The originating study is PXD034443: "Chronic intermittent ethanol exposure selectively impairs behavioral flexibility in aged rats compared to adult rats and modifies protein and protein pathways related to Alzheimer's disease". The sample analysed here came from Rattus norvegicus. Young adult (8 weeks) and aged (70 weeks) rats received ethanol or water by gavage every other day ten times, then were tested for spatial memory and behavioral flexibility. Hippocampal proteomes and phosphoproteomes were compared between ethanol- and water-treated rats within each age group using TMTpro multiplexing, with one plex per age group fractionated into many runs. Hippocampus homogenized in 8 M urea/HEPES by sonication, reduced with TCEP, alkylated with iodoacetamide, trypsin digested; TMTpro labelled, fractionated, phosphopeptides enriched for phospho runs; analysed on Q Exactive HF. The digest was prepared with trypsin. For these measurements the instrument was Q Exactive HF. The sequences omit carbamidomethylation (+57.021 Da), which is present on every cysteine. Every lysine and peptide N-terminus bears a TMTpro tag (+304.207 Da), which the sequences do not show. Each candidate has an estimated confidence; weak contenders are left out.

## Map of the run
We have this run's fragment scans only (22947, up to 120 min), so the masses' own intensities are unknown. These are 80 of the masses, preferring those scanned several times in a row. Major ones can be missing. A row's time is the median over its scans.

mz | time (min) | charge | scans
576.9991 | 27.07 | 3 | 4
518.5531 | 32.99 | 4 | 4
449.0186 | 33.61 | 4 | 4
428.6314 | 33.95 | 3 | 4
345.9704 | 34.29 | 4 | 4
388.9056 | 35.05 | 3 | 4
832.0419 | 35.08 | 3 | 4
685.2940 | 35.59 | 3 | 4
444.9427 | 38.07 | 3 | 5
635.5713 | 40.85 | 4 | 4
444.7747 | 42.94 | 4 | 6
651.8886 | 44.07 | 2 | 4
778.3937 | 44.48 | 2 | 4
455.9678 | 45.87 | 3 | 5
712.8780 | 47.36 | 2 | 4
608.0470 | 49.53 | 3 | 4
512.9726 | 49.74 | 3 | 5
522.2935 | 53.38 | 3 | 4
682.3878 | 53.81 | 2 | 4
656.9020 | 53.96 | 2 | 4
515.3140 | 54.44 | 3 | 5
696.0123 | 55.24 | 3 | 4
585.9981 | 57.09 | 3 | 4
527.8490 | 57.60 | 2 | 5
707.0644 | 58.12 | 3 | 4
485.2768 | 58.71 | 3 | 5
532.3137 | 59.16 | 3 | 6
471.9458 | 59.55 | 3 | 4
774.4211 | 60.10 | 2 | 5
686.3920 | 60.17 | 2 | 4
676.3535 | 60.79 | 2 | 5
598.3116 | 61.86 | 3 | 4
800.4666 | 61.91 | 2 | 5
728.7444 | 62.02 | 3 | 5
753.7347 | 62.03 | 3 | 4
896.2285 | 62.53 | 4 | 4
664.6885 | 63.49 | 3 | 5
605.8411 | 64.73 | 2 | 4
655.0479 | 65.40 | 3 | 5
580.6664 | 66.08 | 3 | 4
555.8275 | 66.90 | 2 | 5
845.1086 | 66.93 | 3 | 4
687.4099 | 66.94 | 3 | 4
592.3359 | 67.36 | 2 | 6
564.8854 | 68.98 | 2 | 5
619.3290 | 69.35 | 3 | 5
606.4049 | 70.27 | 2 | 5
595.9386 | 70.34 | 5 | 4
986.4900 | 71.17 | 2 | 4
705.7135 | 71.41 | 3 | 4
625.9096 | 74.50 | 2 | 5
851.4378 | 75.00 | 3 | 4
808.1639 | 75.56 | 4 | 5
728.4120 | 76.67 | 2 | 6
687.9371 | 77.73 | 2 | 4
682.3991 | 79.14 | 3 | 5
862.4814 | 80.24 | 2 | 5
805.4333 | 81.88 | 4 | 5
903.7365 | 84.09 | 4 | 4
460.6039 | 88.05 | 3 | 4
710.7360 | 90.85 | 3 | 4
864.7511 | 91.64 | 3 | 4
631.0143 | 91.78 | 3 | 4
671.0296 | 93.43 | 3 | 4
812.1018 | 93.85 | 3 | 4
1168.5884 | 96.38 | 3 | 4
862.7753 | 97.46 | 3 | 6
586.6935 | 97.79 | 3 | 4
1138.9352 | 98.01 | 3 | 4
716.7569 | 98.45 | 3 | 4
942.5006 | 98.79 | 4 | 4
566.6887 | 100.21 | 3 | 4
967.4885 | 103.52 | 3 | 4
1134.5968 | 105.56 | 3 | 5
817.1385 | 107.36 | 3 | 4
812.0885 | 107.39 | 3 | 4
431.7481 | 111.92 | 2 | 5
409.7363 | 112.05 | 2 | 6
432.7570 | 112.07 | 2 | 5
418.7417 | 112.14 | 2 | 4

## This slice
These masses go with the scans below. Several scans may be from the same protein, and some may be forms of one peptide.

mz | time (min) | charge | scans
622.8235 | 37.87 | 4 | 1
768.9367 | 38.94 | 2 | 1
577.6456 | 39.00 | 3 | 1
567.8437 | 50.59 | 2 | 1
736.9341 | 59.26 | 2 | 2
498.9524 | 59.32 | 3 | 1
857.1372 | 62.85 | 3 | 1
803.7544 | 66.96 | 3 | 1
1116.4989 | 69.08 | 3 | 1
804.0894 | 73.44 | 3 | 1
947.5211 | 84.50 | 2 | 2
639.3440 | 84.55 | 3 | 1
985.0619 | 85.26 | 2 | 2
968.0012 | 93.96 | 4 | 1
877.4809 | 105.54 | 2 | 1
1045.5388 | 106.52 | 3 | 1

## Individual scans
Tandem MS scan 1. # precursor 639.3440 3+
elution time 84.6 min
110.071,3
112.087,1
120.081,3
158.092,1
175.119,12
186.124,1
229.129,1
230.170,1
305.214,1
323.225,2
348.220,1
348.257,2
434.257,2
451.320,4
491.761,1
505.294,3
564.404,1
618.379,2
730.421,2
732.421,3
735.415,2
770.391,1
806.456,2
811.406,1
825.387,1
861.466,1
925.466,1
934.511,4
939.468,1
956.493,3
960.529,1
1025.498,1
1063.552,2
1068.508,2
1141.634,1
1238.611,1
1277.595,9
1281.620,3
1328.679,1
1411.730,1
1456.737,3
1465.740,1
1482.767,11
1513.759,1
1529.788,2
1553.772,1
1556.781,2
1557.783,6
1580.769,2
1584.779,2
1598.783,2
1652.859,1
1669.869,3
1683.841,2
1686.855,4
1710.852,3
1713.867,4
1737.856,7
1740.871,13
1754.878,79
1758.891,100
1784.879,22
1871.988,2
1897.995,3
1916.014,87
Annotated peaks: {"y1": 175.119, "y6": 735.415, "y7": 806.456, "y8": 934.511, "y12": 1411.730, "y13": 1482.767, "b1": 434.257, "b2": 505.294, "b3": 618.379, "b4": 732.421, "b9": 1328.679, "b10": 1456.737, "b11": 1557.783, "y1-NH3": 158.092, "y2-NH3": 229.129, "y9-NH3": 1068.508, "y11-NH3": 1281.620, "y13-NH3": 1465.740, "b12-H2O": 1652.859, "a11": 1529.788, "precursor": 1916.014, "immonium R-NH3": 112.087, "immonium F": 120.081, "tag ion": 305.214}
Rank 1: EAINVEQAFQTIAR with a sodium ion in place of a proton (+21.982 Da) (unlocalised) 0.40 or something else 0.60
From: Ras-related protein Rab-7a (Rab7a, P09527), if the peptide is right

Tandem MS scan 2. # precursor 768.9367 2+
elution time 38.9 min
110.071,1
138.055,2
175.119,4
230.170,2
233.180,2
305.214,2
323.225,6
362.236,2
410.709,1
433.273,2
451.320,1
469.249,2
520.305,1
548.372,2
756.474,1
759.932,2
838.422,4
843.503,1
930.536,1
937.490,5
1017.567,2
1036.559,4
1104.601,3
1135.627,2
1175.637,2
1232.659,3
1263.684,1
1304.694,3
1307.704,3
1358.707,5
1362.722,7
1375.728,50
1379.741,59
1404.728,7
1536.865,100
Annotated peaks: {"y1": 175.119, "y7": 756.474, "y8": 843.503, "y9": 930.536, "y10": 1017.567, "y11": 1104.601, "y12": 1175.637, "b1": 362.236, "b2": 433.273, "b3": 520.305, "b7": 838.422, "b8": 937.490, "b9": 1036.559, "b10": 1135.627, "b11": 1263.684, "precursor-H2O^2": 759.932, "precursor": 1536.865, "tag ion": 305.214}
Rank 1: GASSSSGVVVQVR 0.90
From: Stum, mechanosensory transduction mediator homolog (Stum, A0ABK0L5Y2)

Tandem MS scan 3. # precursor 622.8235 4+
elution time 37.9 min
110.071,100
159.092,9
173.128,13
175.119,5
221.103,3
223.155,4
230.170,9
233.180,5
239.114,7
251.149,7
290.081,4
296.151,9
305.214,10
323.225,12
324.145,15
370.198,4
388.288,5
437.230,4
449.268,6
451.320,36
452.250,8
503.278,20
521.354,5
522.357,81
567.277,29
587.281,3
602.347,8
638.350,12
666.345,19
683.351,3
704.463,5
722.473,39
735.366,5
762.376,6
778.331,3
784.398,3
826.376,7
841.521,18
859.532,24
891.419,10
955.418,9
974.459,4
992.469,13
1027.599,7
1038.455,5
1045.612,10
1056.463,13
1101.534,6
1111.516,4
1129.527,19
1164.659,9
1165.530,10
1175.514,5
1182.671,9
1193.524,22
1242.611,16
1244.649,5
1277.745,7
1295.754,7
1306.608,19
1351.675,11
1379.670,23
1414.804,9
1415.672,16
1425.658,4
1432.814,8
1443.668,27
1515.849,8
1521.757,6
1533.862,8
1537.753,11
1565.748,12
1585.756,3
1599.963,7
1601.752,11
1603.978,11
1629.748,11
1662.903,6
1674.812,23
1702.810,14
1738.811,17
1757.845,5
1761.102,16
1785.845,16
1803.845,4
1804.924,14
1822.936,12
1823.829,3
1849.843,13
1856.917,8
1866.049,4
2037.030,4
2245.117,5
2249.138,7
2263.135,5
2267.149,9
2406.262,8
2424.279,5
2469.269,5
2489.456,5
Annotated peaks: {"y1": 451.320, "y2": 522.357, "y4": 722.473, "y5": 859.532, "y6": 1045.612, "y7": 1182.671, "y8": 1295.754, "y9": 1432.814, "y10": 1533.862, "y11": 1662.903, "y12": 1822.936, "y14": 2037.030, "b1": 452.250, "b2": 567.277, "b3": 666.345, "b4": 826.376, "b5": 955.418, "b6": 1056.463, "b7": 1193.524, "b8": 1306.608, "b9": 1443.668, "b10": 1629.748, "y4-H2O": 704.463, "y5-H2O": 841.521, "y6-H2O": 1027.599, "y7-H2O": 1164.659, "y8-H2O": 1277.745, "y9-H2O": 1414.804, "y10-H2O": 1515.849, "y12-H2O": 1804.924, "b2-CH4SO": 503.278, "b3-CH4SO": 602.347, "b4-CH4SO": 762.376, "b5-CH4SO": 891.419, "b6-CH4SO": 992.469, "b6-H2O": 1038.455, "b7-CH4SO": 1129.527, "b7-H2O": 1175.514, "b8-CH4SO": 1242.611, "b9-CH4SO": 1379.670, "b9-H2O": 1425.658, "b10-CH4SO": 1565.748, "b11-CH4SO": 1702.810, "b12-CH4SO": 1803.845, "b12-H2O": 1849.843, "a3": 638.350, "a7": 1165.530, "a9": 1415.672, "a10": 1601.752, "internal TH-H2O": 221.103, "internal HL-CO": 223.155, "internal TH": 239.114, "internal HL": 251.149, "internal CE": 290.081, "internal HW-CO": 296.151, "internal HW": 324.145, "internal LHW": 437.230, "immonium H": 110.071, "immonium W": 159.092, "tag ion": 305.214}
Rank 1: M[Oxidation]DVCETHLHWHTVAK 0.99
From: Amyloid-beta precursor protein (App, P08592)

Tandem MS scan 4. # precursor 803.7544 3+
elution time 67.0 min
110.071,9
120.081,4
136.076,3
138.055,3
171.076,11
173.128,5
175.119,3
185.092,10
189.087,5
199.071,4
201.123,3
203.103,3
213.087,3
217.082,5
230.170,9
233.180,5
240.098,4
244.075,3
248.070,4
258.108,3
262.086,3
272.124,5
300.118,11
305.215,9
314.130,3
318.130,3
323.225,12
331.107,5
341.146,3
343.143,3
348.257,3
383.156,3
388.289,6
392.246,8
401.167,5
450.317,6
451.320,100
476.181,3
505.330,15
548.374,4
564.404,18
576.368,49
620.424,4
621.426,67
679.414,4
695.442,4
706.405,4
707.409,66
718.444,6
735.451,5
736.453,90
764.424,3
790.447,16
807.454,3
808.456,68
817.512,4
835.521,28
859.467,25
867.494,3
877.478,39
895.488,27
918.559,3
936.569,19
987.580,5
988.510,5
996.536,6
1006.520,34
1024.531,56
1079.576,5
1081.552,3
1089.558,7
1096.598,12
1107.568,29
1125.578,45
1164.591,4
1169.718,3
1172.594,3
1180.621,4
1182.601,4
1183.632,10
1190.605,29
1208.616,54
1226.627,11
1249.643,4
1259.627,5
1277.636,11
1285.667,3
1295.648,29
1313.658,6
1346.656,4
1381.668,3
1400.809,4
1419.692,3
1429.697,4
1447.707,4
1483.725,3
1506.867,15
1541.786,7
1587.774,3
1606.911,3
Annotated peaks: {"y1": 451.320, "y2": 564.404, "y3": 621.426, "y4": 736.453, "y5": 835.521, "y6": 936.569, "y7": 1096.598, "y8": 1183.632, "b1": 392.246, "b2": 505.330, "b3": 576.368, "b4": 707.409, "b5": 808.456, "b6": 895.488, "b7": 1024.531, "b8": 1125.578, "b9": 1226.627, "b10": 1313.658, "y4-H2O": 718.444, "y5-H2O": 817.512, "y6-H2O": 918.559, "y7-NH3": 1079.576, "b5-H2O": 790.447, "b6-H2O": 877.478, "b7-H2O": 1006.520, "b8-H2O": 1107.568, "b9-H2O": 1208.616, "b10-H2O": 1295.648, "a3": 548.374, "a4": 679.414, "a6": 867.494, "a7": 996.536, "a10": 1285.667, "internal TS-H2O": 171.076, "internal TV-CO": 173.128, "internal TT-H2O": 185.092, "internal TS": 189.087, "internal SE-H2O": 199.071, "internal TV": 201.123, "internal TT": 203.103, "internal SE": 217.082, "internal CT-H2O": 244.075, "internal SC": 248.070, "internal CT": 262.086, "internal VDG": 272.124, "internal TSE-H2O": 300.118, "internal TSE": 318.130, "internal CTVD": 476.181, "tag ion": 305.215}
Rank 1: SIAMTSETTSCTVDGLK 0.99
From: Rab proteins geranylgeranyltransferase component A 1 (Chm, P37727)

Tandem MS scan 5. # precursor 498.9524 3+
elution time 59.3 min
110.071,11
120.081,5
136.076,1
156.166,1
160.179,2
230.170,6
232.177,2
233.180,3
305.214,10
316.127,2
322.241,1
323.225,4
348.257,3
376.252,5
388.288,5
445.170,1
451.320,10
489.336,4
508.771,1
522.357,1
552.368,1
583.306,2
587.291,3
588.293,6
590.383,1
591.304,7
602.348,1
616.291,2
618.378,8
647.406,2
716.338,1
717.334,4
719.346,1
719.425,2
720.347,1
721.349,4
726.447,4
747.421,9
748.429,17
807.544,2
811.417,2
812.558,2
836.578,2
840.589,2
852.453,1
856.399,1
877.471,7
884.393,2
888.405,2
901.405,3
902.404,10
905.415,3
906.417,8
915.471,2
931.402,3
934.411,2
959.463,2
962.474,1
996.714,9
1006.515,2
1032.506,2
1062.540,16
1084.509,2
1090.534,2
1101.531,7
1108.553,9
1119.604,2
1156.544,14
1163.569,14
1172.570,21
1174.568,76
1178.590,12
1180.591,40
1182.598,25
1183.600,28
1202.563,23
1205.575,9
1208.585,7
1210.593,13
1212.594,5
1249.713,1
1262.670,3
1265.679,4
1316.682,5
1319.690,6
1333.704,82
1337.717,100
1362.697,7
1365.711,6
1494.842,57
Annotated peaks: {"y1": 451.320, "y4": 726.447, "y5": 877.471, "y6": 1006.515, "y7": 1119.604, "b1": 376.252, "b2": 489.336, "b3": 618.378, "a1": 348.257, "a3": 590.383, "precursor": 1494.842, "immonium F": 120.081, "tag ion": 305.214}
Rank 1: ALEEAGFK, carrying a sodium ion in place of a proton (+21.982 Da) at an undetermined site 0.40 or something else 0.60
From: Calpain-2 catalytic subunit (Capn2, Q07009), if the peptide is right

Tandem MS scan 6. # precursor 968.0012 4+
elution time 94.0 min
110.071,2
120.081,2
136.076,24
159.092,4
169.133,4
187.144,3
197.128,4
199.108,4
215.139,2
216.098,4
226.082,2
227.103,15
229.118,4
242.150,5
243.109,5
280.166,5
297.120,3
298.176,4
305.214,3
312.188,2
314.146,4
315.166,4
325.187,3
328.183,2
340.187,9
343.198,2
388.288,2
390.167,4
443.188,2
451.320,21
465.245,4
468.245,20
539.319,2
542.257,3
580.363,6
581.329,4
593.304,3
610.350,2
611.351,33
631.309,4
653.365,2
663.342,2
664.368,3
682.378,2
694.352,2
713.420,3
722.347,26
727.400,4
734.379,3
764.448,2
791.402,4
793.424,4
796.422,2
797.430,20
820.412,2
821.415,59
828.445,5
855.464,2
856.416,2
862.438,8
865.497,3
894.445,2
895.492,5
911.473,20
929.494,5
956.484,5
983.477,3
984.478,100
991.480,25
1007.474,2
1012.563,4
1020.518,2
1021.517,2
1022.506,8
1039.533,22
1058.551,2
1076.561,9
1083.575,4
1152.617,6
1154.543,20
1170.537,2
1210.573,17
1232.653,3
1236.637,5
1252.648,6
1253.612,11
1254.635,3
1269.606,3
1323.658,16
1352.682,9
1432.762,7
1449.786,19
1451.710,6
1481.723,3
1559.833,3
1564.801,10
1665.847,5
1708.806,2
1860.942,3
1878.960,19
Annotated peaks: {"y1": 451.320, "y2": 611.351, "y3": 797.430, "y4": 911.473, "y5": 1039.533, "y6": 1152.617, "y9": 1449.786, "b1": 465.245, "b2": 593.304, "b3": 722.347, "b4": 821.415, "b5": 984.478, "b7": 1210.573, "b8": 1323.658, "b9": 1451.710, "b10": 1564.801, "b11": 1665.847, "b13": 1878.960, "y4-NH3": 894.445, "y5-NH3": 1022.506, "y7-NH3": 1236.637, "y9-NH3": 1432.762, "y10-H2O": 1559.833, "b13-H2O": 1860.942, "a3": 694.352, "a4": 793.424, "a5": 956.484, "internal PV-CO": 169.133, "internal IT-CO": 187.144, "internal PV": 197.128, "internal PE-CO": 199.108, "internal IT": 215.139, "internal TN": 216.098, "internal PE": 227.103, "internal EV": 229.118, "internal LQ": 242.150, "internal NQ": 243.109, "internal PVT-H2O": 280.166, "internal PVT": 298.176, "internal ANQ": 314.146, "internal TNV": 315.166, "internal QPV": 325.187, "internal PEL": 340.187, "internal QIT": 343.198, "internal YPE": 390.167, "internal EANQ": 443.188, "internal PELQ": 468.245, "internal PVTIQ": 539.319, "internal PELQI": 581.329, "internal PVTIQN": 653.365, "internal PELQIT": 682.378, "immonium Y": 136.076, "immonium W": 159.092, "tag ion": 305.214}
Rank 1: CQEVYPELQITNVVEANQPVTIQNWCK 0.99
From: Amyloid-beta precursor protein (App, P08592)

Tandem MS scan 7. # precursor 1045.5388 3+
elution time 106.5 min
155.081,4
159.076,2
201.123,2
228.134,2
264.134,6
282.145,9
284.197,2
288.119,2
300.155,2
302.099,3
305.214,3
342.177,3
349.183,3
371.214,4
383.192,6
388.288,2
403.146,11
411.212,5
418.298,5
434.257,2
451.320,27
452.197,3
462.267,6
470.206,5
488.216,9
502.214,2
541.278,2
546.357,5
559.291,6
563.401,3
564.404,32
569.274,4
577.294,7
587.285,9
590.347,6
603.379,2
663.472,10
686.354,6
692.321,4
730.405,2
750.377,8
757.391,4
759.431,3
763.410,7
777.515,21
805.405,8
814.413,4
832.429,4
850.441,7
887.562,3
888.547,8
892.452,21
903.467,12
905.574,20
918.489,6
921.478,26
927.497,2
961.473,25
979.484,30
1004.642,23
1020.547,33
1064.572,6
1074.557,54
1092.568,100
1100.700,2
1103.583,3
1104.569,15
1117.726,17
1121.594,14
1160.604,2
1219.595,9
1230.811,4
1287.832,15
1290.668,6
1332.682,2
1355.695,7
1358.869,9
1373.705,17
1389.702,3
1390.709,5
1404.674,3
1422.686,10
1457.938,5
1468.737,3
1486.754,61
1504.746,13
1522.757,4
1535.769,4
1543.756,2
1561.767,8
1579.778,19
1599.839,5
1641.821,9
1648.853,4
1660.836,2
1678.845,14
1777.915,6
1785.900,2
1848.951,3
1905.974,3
Annotated peaks: {"y3": 349.183, "y4": 462.267, "y5": 577.294, "y6": 692.321, "y7": 805.405, "y8": 918.489, "y9": 1104.569, "y10": 1219.595, "y11": 1332.682, "y12": 1389.702, "y13": 1486.754, "y14": 1599.839, "b1": 418.298, "b2": 546.357, "b3": 603.379, "b4": 763.410, "b5": 850.441, "b6": 921.478, "b7": 1020.547, "b8": 1121.594, "b11": 1422.686, "b12": 1535.769, "b13": 1648.853, "y12-H2O^2": 686.354, "y13-H2O": 1468.737, "b5-H2O": 832.429, "b6-H2O": 903.467, "b8-H2O": 1103.583, "b9-H2O": 1160.604, "b11-H2O": 1404.674, "b15-NH3": 1785.900, "internal TGE": 288.119, "internal GED": 302.099, "internal PGID": 383.192, "internal TGED": 403.146, "internal PGIDW": 569.274, "tag ion": 305.214}
Rank 1: IQGCSAVTGEDLLPGIDWLLDDISSR 0.99
From: ADP-ribosylation factor-like protein 2 (Arl2, O08697)

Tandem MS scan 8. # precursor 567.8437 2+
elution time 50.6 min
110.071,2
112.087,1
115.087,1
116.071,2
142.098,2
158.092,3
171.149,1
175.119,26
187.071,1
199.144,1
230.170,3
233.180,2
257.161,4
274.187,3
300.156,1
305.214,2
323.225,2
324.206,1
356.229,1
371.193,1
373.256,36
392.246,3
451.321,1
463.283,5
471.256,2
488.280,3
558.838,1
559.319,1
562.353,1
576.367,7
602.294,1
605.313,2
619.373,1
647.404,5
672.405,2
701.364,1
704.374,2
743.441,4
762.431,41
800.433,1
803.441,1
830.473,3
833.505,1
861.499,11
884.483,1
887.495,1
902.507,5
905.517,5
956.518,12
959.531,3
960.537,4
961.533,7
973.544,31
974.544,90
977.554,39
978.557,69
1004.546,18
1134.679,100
Annotated peaks: {"y1": 175.119, "y2": 274.187, "y3": 373.256, "y4": 488.280, "y5": 559.319, "y6": 672.405, "y7": 743.441, "b1": 392.246, "b2": 463.283, "b3": 576.367, "b4": 647.404, "b5": 762.431, "b6": 861.499, "y1-NH3": 158.092, "y2-NH3": 257.161, "y3-NH3": 356.229, "y4-NH3": 471.256, "a6": 833.505, "precursor-H2O^2": 558.838, "precursor": 1134.679, "internal LAD": 300.156, "internal ALAD": 371.193, "immonium R-NH3": 112.087, "tag ion": 305.214}
Rank 1: SALADVVR 0.99
From: Echinoderm microtubule-associated protein-like 1 (Eml1, Q4V8C3)

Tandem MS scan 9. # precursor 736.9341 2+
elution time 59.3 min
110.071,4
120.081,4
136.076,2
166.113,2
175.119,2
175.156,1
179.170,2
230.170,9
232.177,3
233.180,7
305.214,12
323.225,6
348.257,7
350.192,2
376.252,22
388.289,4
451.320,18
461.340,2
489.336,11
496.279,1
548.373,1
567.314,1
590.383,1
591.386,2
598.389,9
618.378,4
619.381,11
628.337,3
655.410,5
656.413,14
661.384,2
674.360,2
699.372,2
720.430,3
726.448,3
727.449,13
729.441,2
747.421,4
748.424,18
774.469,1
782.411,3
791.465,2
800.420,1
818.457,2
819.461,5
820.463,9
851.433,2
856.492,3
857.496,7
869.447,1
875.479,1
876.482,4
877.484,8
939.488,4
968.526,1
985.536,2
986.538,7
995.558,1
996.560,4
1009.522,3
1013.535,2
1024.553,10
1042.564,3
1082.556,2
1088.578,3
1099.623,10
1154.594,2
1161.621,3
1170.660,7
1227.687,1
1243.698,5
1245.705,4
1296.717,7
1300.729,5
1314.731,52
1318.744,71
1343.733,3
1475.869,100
Annotated peaks: {"y1": 451.320, "y2": 598.389, "y3": 655.410, "y4": 726.448, "b1": 376.252, "b2": 489.336, "b3": 618.378, "b4": 747.421, "b5": 818.457, "b6": 875.479, "a1": 348.257, "a2": 461.340, "a3": 590.383, "immonium F": 120.081, "tag ion": 305.214}
Rank 1: ALEEAGFK 0.99
From: Calpain-2 catalytic subunit (Capn2, Q07009)

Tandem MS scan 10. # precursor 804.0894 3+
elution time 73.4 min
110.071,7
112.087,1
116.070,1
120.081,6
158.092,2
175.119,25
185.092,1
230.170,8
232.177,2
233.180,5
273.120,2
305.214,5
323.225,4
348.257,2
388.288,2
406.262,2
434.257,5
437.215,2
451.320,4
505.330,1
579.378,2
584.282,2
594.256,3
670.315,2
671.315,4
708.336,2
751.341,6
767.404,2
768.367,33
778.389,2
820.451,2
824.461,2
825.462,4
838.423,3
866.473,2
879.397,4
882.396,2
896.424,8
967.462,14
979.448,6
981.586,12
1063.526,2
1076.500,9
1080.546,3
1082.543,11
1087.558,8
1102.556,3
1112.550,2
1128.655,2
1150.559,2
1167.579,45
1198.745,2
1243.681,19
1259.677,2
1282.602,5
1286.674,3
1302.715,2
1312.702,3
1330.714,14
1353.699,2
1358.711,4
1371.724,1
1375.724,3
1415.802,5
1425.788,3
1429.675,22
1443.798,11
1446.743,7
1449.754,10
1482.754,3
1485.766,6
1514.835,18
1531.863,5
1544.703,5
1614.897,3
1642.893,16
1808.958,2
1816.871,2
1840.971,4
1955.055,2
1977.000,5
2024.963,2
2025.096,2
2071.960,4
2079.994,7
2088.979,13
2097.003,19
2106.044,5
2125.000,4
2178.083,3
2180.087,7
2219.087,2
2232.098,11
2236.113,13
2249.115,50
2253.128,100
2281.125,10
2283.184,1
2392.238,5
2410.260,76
Annotated peaks: {"y1": 175.119, "y3": 437.215, "y4": 584.282, "y5": 671.315, "y6": 768.367, "y7": 896.424, "y8": 967.462, "y9": 1080.546, "y10": 1167.579, "y11": 1282.602, "y12": 1429.675, "y13": 1544.703, "y14": 1977.000, "b1": 434.257, "b3": 981.586, "b4": 1128.655, "b5": 1243.681, "b6": 1330.714, "b7": 1443.798, "b8": 1514.835, "b9": 1642.893, "y1-NH3": 158.092, "y2-NH3": 273.120, "y6-NH3": 751.341, "y7-NH3": 879.397, "y9-NH3": 1063.526, "y10-NH3": 1150.559, "b6-H2O": 1312.702, "b7-H2O": 1425.788, "b11-H2O": 1808.958, "a1": 406.262, "a6": 1302.715, "a7": 1415.802, "a9": 1614.897, "precursor": 2410.260, "internal PSFFD": 594.256, "immonium R-NH3": 112.087, "immonium F": 120.081, "tag ion": 305.214}
Rank 1: EKDFDSLAQPSFFDR 0.99
From: Collagen alpha-2(VI) chain (Col6a2, A6JKC0)

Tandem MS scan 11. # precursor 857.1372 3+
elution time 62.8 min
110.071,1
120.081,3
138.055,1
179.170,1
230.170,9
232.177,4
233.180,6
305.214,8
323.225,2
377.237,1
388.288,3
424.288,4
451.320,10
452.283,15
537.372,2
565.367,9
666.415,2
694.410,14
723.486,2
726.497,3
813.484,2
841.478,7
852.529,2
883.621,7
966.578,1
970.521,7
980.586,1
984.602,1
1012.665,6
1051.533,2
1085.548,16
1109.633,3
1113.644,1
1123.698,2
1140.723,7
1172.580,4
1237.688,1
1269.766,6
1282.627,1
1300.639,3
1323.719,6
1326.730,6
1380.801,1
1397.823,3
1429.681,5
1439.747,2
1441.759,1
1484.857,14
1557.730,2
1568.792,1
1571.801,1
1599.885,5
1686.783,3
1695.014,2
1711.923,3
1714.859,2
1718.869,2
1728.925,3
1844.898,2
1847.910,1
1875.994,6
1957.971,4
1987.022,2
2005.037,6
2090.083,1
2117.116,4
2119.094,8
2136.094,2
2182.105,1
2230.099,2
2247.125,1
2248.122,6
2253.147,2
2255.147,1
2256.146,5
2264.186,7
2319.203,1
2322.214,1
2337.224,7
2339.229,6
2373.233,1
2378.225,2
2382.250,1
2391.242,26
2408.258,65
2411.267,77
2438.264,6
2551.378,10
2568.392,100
Annotated peaks: {"y1": 451.320, "y2": 883.621, "y3": 1012.665, "y4": 1140.723, "y5": 1269.766, "y6": 1397.823, "y7": 1484.857, "y8": 1599.885, "y9": 1728.925, "y10": 1875.994, "y11": 2005.037, "b1": 452.283, "b2": 565.367, "b3": 694.410, "b4": 841.478, "b5": 970.521, "b6": 1085.548, "b7": 1172.580, "b8": 1300.639, "b9": 1429.681, "b10": 1557.730, "b11": 1686.783, "b12": 2119.094, "y4-NH3": 1123.698, "y6-NH3": 1380.801, "y11-H2O": 1987.022, "b8-H2O": 1282.627, "b12-NH3^2": 1051.533, "a1": 424.288, "a2": 537.372, "a3": 666.415, "a4": 813.484, "immonium F": 120.081, "tag ion": 305.214}
Rank 1: FIEFEDSQEQEKK 0.99
From: C-Jun-amino-terminal kinase-interacting protein 4 (Spag9, A0A0G2K6E8)

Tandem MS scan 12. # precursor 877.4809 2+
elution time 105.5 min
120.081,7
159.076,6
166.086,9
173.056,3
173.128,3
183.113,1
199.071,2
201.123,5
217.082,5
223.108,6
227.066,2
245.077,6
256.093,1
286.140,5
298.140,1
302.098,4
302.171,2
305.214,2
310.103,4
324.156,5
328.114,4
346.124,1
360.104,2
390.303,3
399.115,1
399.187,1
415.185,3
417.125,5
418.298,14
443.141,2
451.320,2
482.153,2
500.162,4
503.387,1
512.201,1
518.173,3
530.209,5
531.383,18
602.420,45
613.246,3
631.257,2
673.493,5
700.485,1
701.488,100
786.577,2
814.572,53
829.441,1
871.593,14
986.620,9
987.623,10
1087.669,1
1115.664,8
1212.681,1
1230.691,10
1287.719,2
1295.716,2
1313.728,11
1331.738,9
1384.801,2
Annotated peaks: {"y1": 166.086, "y2": 223.108, "y3": 324.156, "b1": 418.298, "b2": 531.383, "b3": 602.420, "b4": 701.488, "b5": 814.572, "b6": 871.593, "b7": 986.620, "b8": 1115.664, "b9": 1230.691, "b10": 1331.738, "b9-H2O": 1212.681, "b10-H2O": 1313.728, "a1": 390.303, "a2": 503.387, "a4": 673.493, "a5": 786.577, "a8": 1087.669, "internal TG": 159.076, "internal GD": 173.056, "internal TV-CO": 173.128, "internal TV-H2O": 183.113, "internal DT-H2O": 199.071, "internal TV": 201.123, "internal DT": 217.082, "internal DE-H2O": 227.066, "internal DE": 245.077, "internal IGD": 286.140, "internal GDE": 302.098, "internal TVT": 302.171, "internal EDT-H2O": 328.114, "internal EDT": 346.124, "internal DED": 360.104, "internal IGDE": 415.185, "internal GDED": 417.125, "immonium F": 120.081, "tag ion": 305.214, "b7 13C": 987.623}
Rank 1: LIAVIGDEDTVTGF 0.99
From: V-type proton ATPase subunit F (Atp6v1f, P50408)

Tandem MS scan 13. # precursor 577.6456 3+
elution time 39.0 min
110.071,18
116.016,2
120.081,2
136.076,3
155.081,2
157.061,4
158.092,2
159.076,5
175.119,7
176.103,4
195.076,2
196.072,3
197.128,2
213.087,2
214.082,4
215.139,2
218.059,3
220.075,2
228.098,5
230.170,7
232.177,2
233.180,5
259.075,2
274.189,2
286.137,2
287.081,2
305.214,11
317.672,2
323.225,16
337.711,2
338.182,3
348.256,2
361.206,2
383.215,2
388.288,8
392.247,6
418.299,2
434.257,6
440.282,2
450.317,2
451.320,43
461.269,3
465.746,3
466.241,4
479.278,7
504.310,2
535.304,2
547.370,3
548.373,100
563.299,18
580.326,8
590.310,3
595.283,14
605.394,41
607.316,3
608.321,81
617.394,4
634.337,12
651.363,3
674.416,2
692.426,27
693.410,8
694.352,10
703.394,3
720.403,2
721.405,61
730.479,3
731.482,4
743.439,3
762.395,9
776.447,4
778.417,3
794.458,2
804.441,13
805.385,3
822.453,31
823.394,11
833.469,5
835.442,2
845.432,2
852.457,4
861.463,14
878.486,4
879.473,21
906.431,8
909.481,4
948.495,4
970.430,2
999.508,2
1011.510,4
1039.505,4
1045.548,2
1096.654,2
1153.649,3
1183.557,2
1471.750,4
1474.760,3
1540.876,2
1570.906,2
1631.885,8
Annotated peaks: {"y1": 451.320, "y2": 548.373, "y3": 605.394, "y4": 692.426, "y5": 852.457, "y6": 909.481, "b1": 392.247, "b2": 479.278, "b3": 608.321, "b4": 721.405, "b5": 822.453, "b6": 879.473, "b7": 1039.505, "b9": 1183.557, "y4-H2O": 674.416, "y4-H2O^2": 337.711, "b2-H2O": 461.269, "b3-H2O": 590.310, "b4-H2O": 703.394, "b5-H2O": 804.441, "b6-H2O": 861.463, "a3": 580.326, "a4": 693.410, "a5": 794.458, "a7": 1011.510, "internal GP": 155.081, "internal TG": 159.076, "internal LT-H2O": 197.128, "internal LT": 215.139, "internal GC": 218.059, "tag ion": 305.214}
Rank 1: SSELTGCSGPK 0.99
From: Discs large MAGUK scaffold protein 2 (Dlg2, A0A8I5ZK38)

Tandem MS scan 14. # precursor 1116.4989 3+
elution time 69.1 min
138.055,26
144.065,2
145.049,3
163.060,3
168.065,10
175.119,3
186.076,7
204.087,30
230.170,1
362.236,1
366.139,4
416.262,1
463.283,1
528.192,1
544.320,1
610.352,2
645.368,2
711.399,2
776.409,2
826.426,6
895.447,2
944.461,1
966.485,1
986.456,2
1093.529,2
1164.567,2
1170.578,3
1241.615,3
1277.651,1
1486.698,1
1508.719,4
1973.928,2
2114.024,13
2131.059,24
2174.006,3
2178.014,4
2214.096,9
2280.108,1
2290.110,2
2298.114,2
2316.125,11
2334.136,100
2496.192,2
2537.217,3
Annotated peaks: {"y1": 175.119, "y3": 416.262, "y4": 544.320, "y5": 645.368, "y6": 776.409, "b1": 362.236, "b2": 463.283, "b3": 610.352, "b4": 711.399, "b5": 826.426, "b6": 986.456, "b8": 1170.578, "b9": 1241.615, "b11": 1486.698, "y8-NH3": 944.461, "HexNAc fragment": 138.055, "HexNAc fragment": 144.065, "HexNAc-2H2O": 168.065, "HexNAc-H2O": 186.076, "HexNAc": 204.087, "HexHexNAc": 366.139, "Hex2HexNAc": 528.192, "Y0": 2131.059, "Y1": 2334.136, "Y2": 2537.217}
Rank 1: GTFTDCALAN[Glycan:HexNAc2Hex5]MTQQIR 0.90
From: Collagen alpha-2(VI) chain (Col6a2, A6JKC0)

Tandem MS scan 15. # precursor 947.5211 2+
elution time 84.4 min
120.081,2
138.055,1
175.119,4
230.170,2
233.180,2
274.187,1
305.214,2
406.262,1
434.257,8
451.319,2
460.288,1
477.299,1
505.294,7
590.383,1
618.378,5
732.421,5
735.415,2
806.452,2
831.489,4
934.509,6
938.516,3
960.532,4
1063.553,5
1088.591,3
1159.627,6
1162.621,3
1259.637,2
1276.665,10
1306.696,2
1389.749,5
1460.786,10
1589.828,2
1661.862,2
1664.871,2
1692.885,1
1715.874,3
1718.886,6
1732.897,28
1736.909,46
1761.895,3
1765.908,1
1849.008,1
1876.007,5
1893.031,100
Annotated peaks: {"y1": 175.119, "y4": 460.288, "y6": 735.415, "y7": 806.452, "y8": 934.509, "y9": 1063.553, "y10": 1162.621, "y11": 1276.665, "y12": 1389.749, "y13": 1460.786, "b1": 434.257, "b2": 505.294, "b3": 618.378, "b4": 732.421, "b5": 831.489, "b6": 960.532, "b7": 1088.591, "b8": 1159.627, "b9": 1306.696, "y11-NH3": 1259.637, "a1": 406.262, "a2": 477.299, "a3": 590.383, "precursor-H2O^2": 938.516, "immonium F": 120.081, "tag ion": 305.214}
Rank 1: EAINVEQAFQTIAR 0.99
From: Ras-related protein Rab-7a (Rab7a, P09527)

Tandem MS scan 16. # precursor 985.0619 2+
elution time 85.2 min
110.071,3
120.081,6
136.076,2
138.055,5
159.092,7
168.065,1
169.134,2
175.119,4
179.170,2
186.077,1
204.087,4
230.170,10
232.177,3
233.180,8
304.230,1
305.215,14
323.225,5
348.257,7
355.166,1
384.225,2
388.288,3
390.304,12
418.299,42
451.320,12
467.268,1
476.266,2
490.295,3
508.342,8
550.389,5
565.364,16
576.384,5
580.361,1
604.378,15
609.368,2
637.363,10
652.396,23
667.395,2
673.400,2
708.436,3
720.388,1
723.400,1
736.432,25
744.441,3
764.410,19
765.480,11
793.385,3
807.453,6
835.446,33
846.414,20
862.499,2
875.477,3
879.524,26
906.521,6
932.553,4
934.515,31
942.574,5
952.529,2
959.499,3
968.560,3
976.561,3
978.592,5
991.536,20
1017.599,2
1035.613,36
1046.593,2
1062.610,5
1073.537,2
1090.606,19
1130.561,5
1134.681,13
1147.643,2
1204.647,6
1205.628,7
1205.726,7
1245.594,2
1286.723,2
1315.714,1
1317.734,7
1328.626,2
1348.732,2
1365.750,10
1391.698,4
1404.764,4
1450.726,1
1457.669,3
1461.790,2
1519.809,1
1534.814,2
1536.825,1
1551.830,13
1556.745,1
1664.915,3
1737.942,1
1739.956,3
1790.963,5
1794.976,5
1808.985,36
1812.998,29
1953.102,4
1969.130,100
Annotated peaks: {"y1": 451.320, "y2": 508.342, "y3": 565.364, "y4": 652.396, "y5": 765.480, "y6": 879.524, "y7": 978.592, "y8": 1035.613, "y9": 1134.681, "y10": 1205.726, "y11": 1365.750, "y12": 1551.830, "b1": 418.299, "b2": 604.378, "b3": 764.410, "b4": 835.446, "b5": 934.515, "b6": 991.536, "b7": 1090.606, "b8": 1204.647, "b9": 1317.734, "b10": 1404.764, "b11": 1461.790, "y6-NH3": 862.499, "y8-H2O": 1017.599, "y11-NH3": 1348.732, "y12-NH3": 1534.814, "a1": 390.304, "a2": 576.384, "a4": 807.453, "a5": 906.521, "a7": 1062.610, "precursor": 1969.130, "internal GVNL": 384.225, "immonium W": 159.092, "tag ion": 305.215}
Rank 1: LWCAVGVNLSGGK 0.99
From: C-Jun-amino-terminal kinase-interacting protein 4 (Spag9, A0A0G2K6E8)

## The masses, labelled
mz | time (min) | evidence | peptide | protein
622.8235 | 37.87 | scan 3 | M[Oxidation]DVCETHLHWHTVAK | App
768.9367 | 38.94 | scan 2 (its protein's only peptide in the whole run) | GASSSSGVVVQVR | Stum (rests on one peptide)
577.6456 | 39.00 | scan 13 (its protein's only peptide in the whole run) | SSELTGCSGPK | Dlg2 (rests on one peptide)
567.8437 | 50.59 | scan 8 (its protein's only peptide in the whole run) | SALADVVR | Eml1 (rests on one peptide)
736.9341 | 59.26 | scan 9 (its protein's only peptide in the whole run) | ALEEAGFK | Capn2 (rests on one peptide)
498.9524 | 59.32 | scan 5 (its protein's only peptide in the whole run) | ALEEAGFK with a sodium ion in place of a proton (+21.982 Da) (unlocalised) (only a guess) | Capn2, if the peptide is right (rests on one peptide)
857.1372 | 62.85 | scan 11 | FIEFEDSQEQEKK | Spag9
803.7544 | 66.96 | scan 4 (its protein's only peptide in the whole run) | SIAMTSETTSCTVDGLK | Chm (rests on one peptide)
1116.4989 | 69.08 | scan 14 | GTFTDCALAN[Glycan:HexNAc2Hex5]MTQQIR | Col6a2
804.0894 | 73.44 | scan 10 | EKDFDSLAQPSFFDR | Col6a2
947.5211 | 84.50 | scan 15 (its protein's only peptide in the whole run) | EAINVEQAFQTIAR | Rab7a (rests on one peptide)
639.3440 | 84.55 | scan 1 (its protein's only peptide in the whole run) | EAINVEQAFQTIAR, carrying a sodium ion in place of a proton (+21.982 Da) at an undetermined site (only a guess) | Rab7a, if the peptide is right (rests on one peptide)
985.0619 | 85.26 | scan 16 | LWCAVGVNLSGGK | Spag9
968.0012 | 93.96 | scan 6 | CQEVYPELQITNVVEANQPVTIQNWCK | App
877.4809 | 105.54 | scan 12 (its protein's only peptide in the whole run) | LIAVIGDEDTVTGF | Atp6v1f (rests on one peptide)
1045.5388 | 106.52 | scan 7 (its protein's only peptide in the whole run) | IQGCSAVTGEDLLPGIDWLLDDISSR | Arl2 (rests on one peptide)

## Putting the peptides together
- Scans 3 and 6: 2 peptides of Amyloid-beta precursor protein (App, P08592). These scans cover residues 73-99 and 141-155 of its 770 residues.
- Scans 10 and 14: 2 peptides of Collagen alpha-2(VI) chain (Col6a2, A6JKC0). These scans cover residues 139-154 and 1007-1021 of its 1027 residues.
- Scans 11 and 16: 2 peptides of C-Jun-amino-terminal kinase-interacting protein 4 (Spag9, A0A0G2K6E8). These scans cover residues 103-115 and 691-703 of its 1352 residues.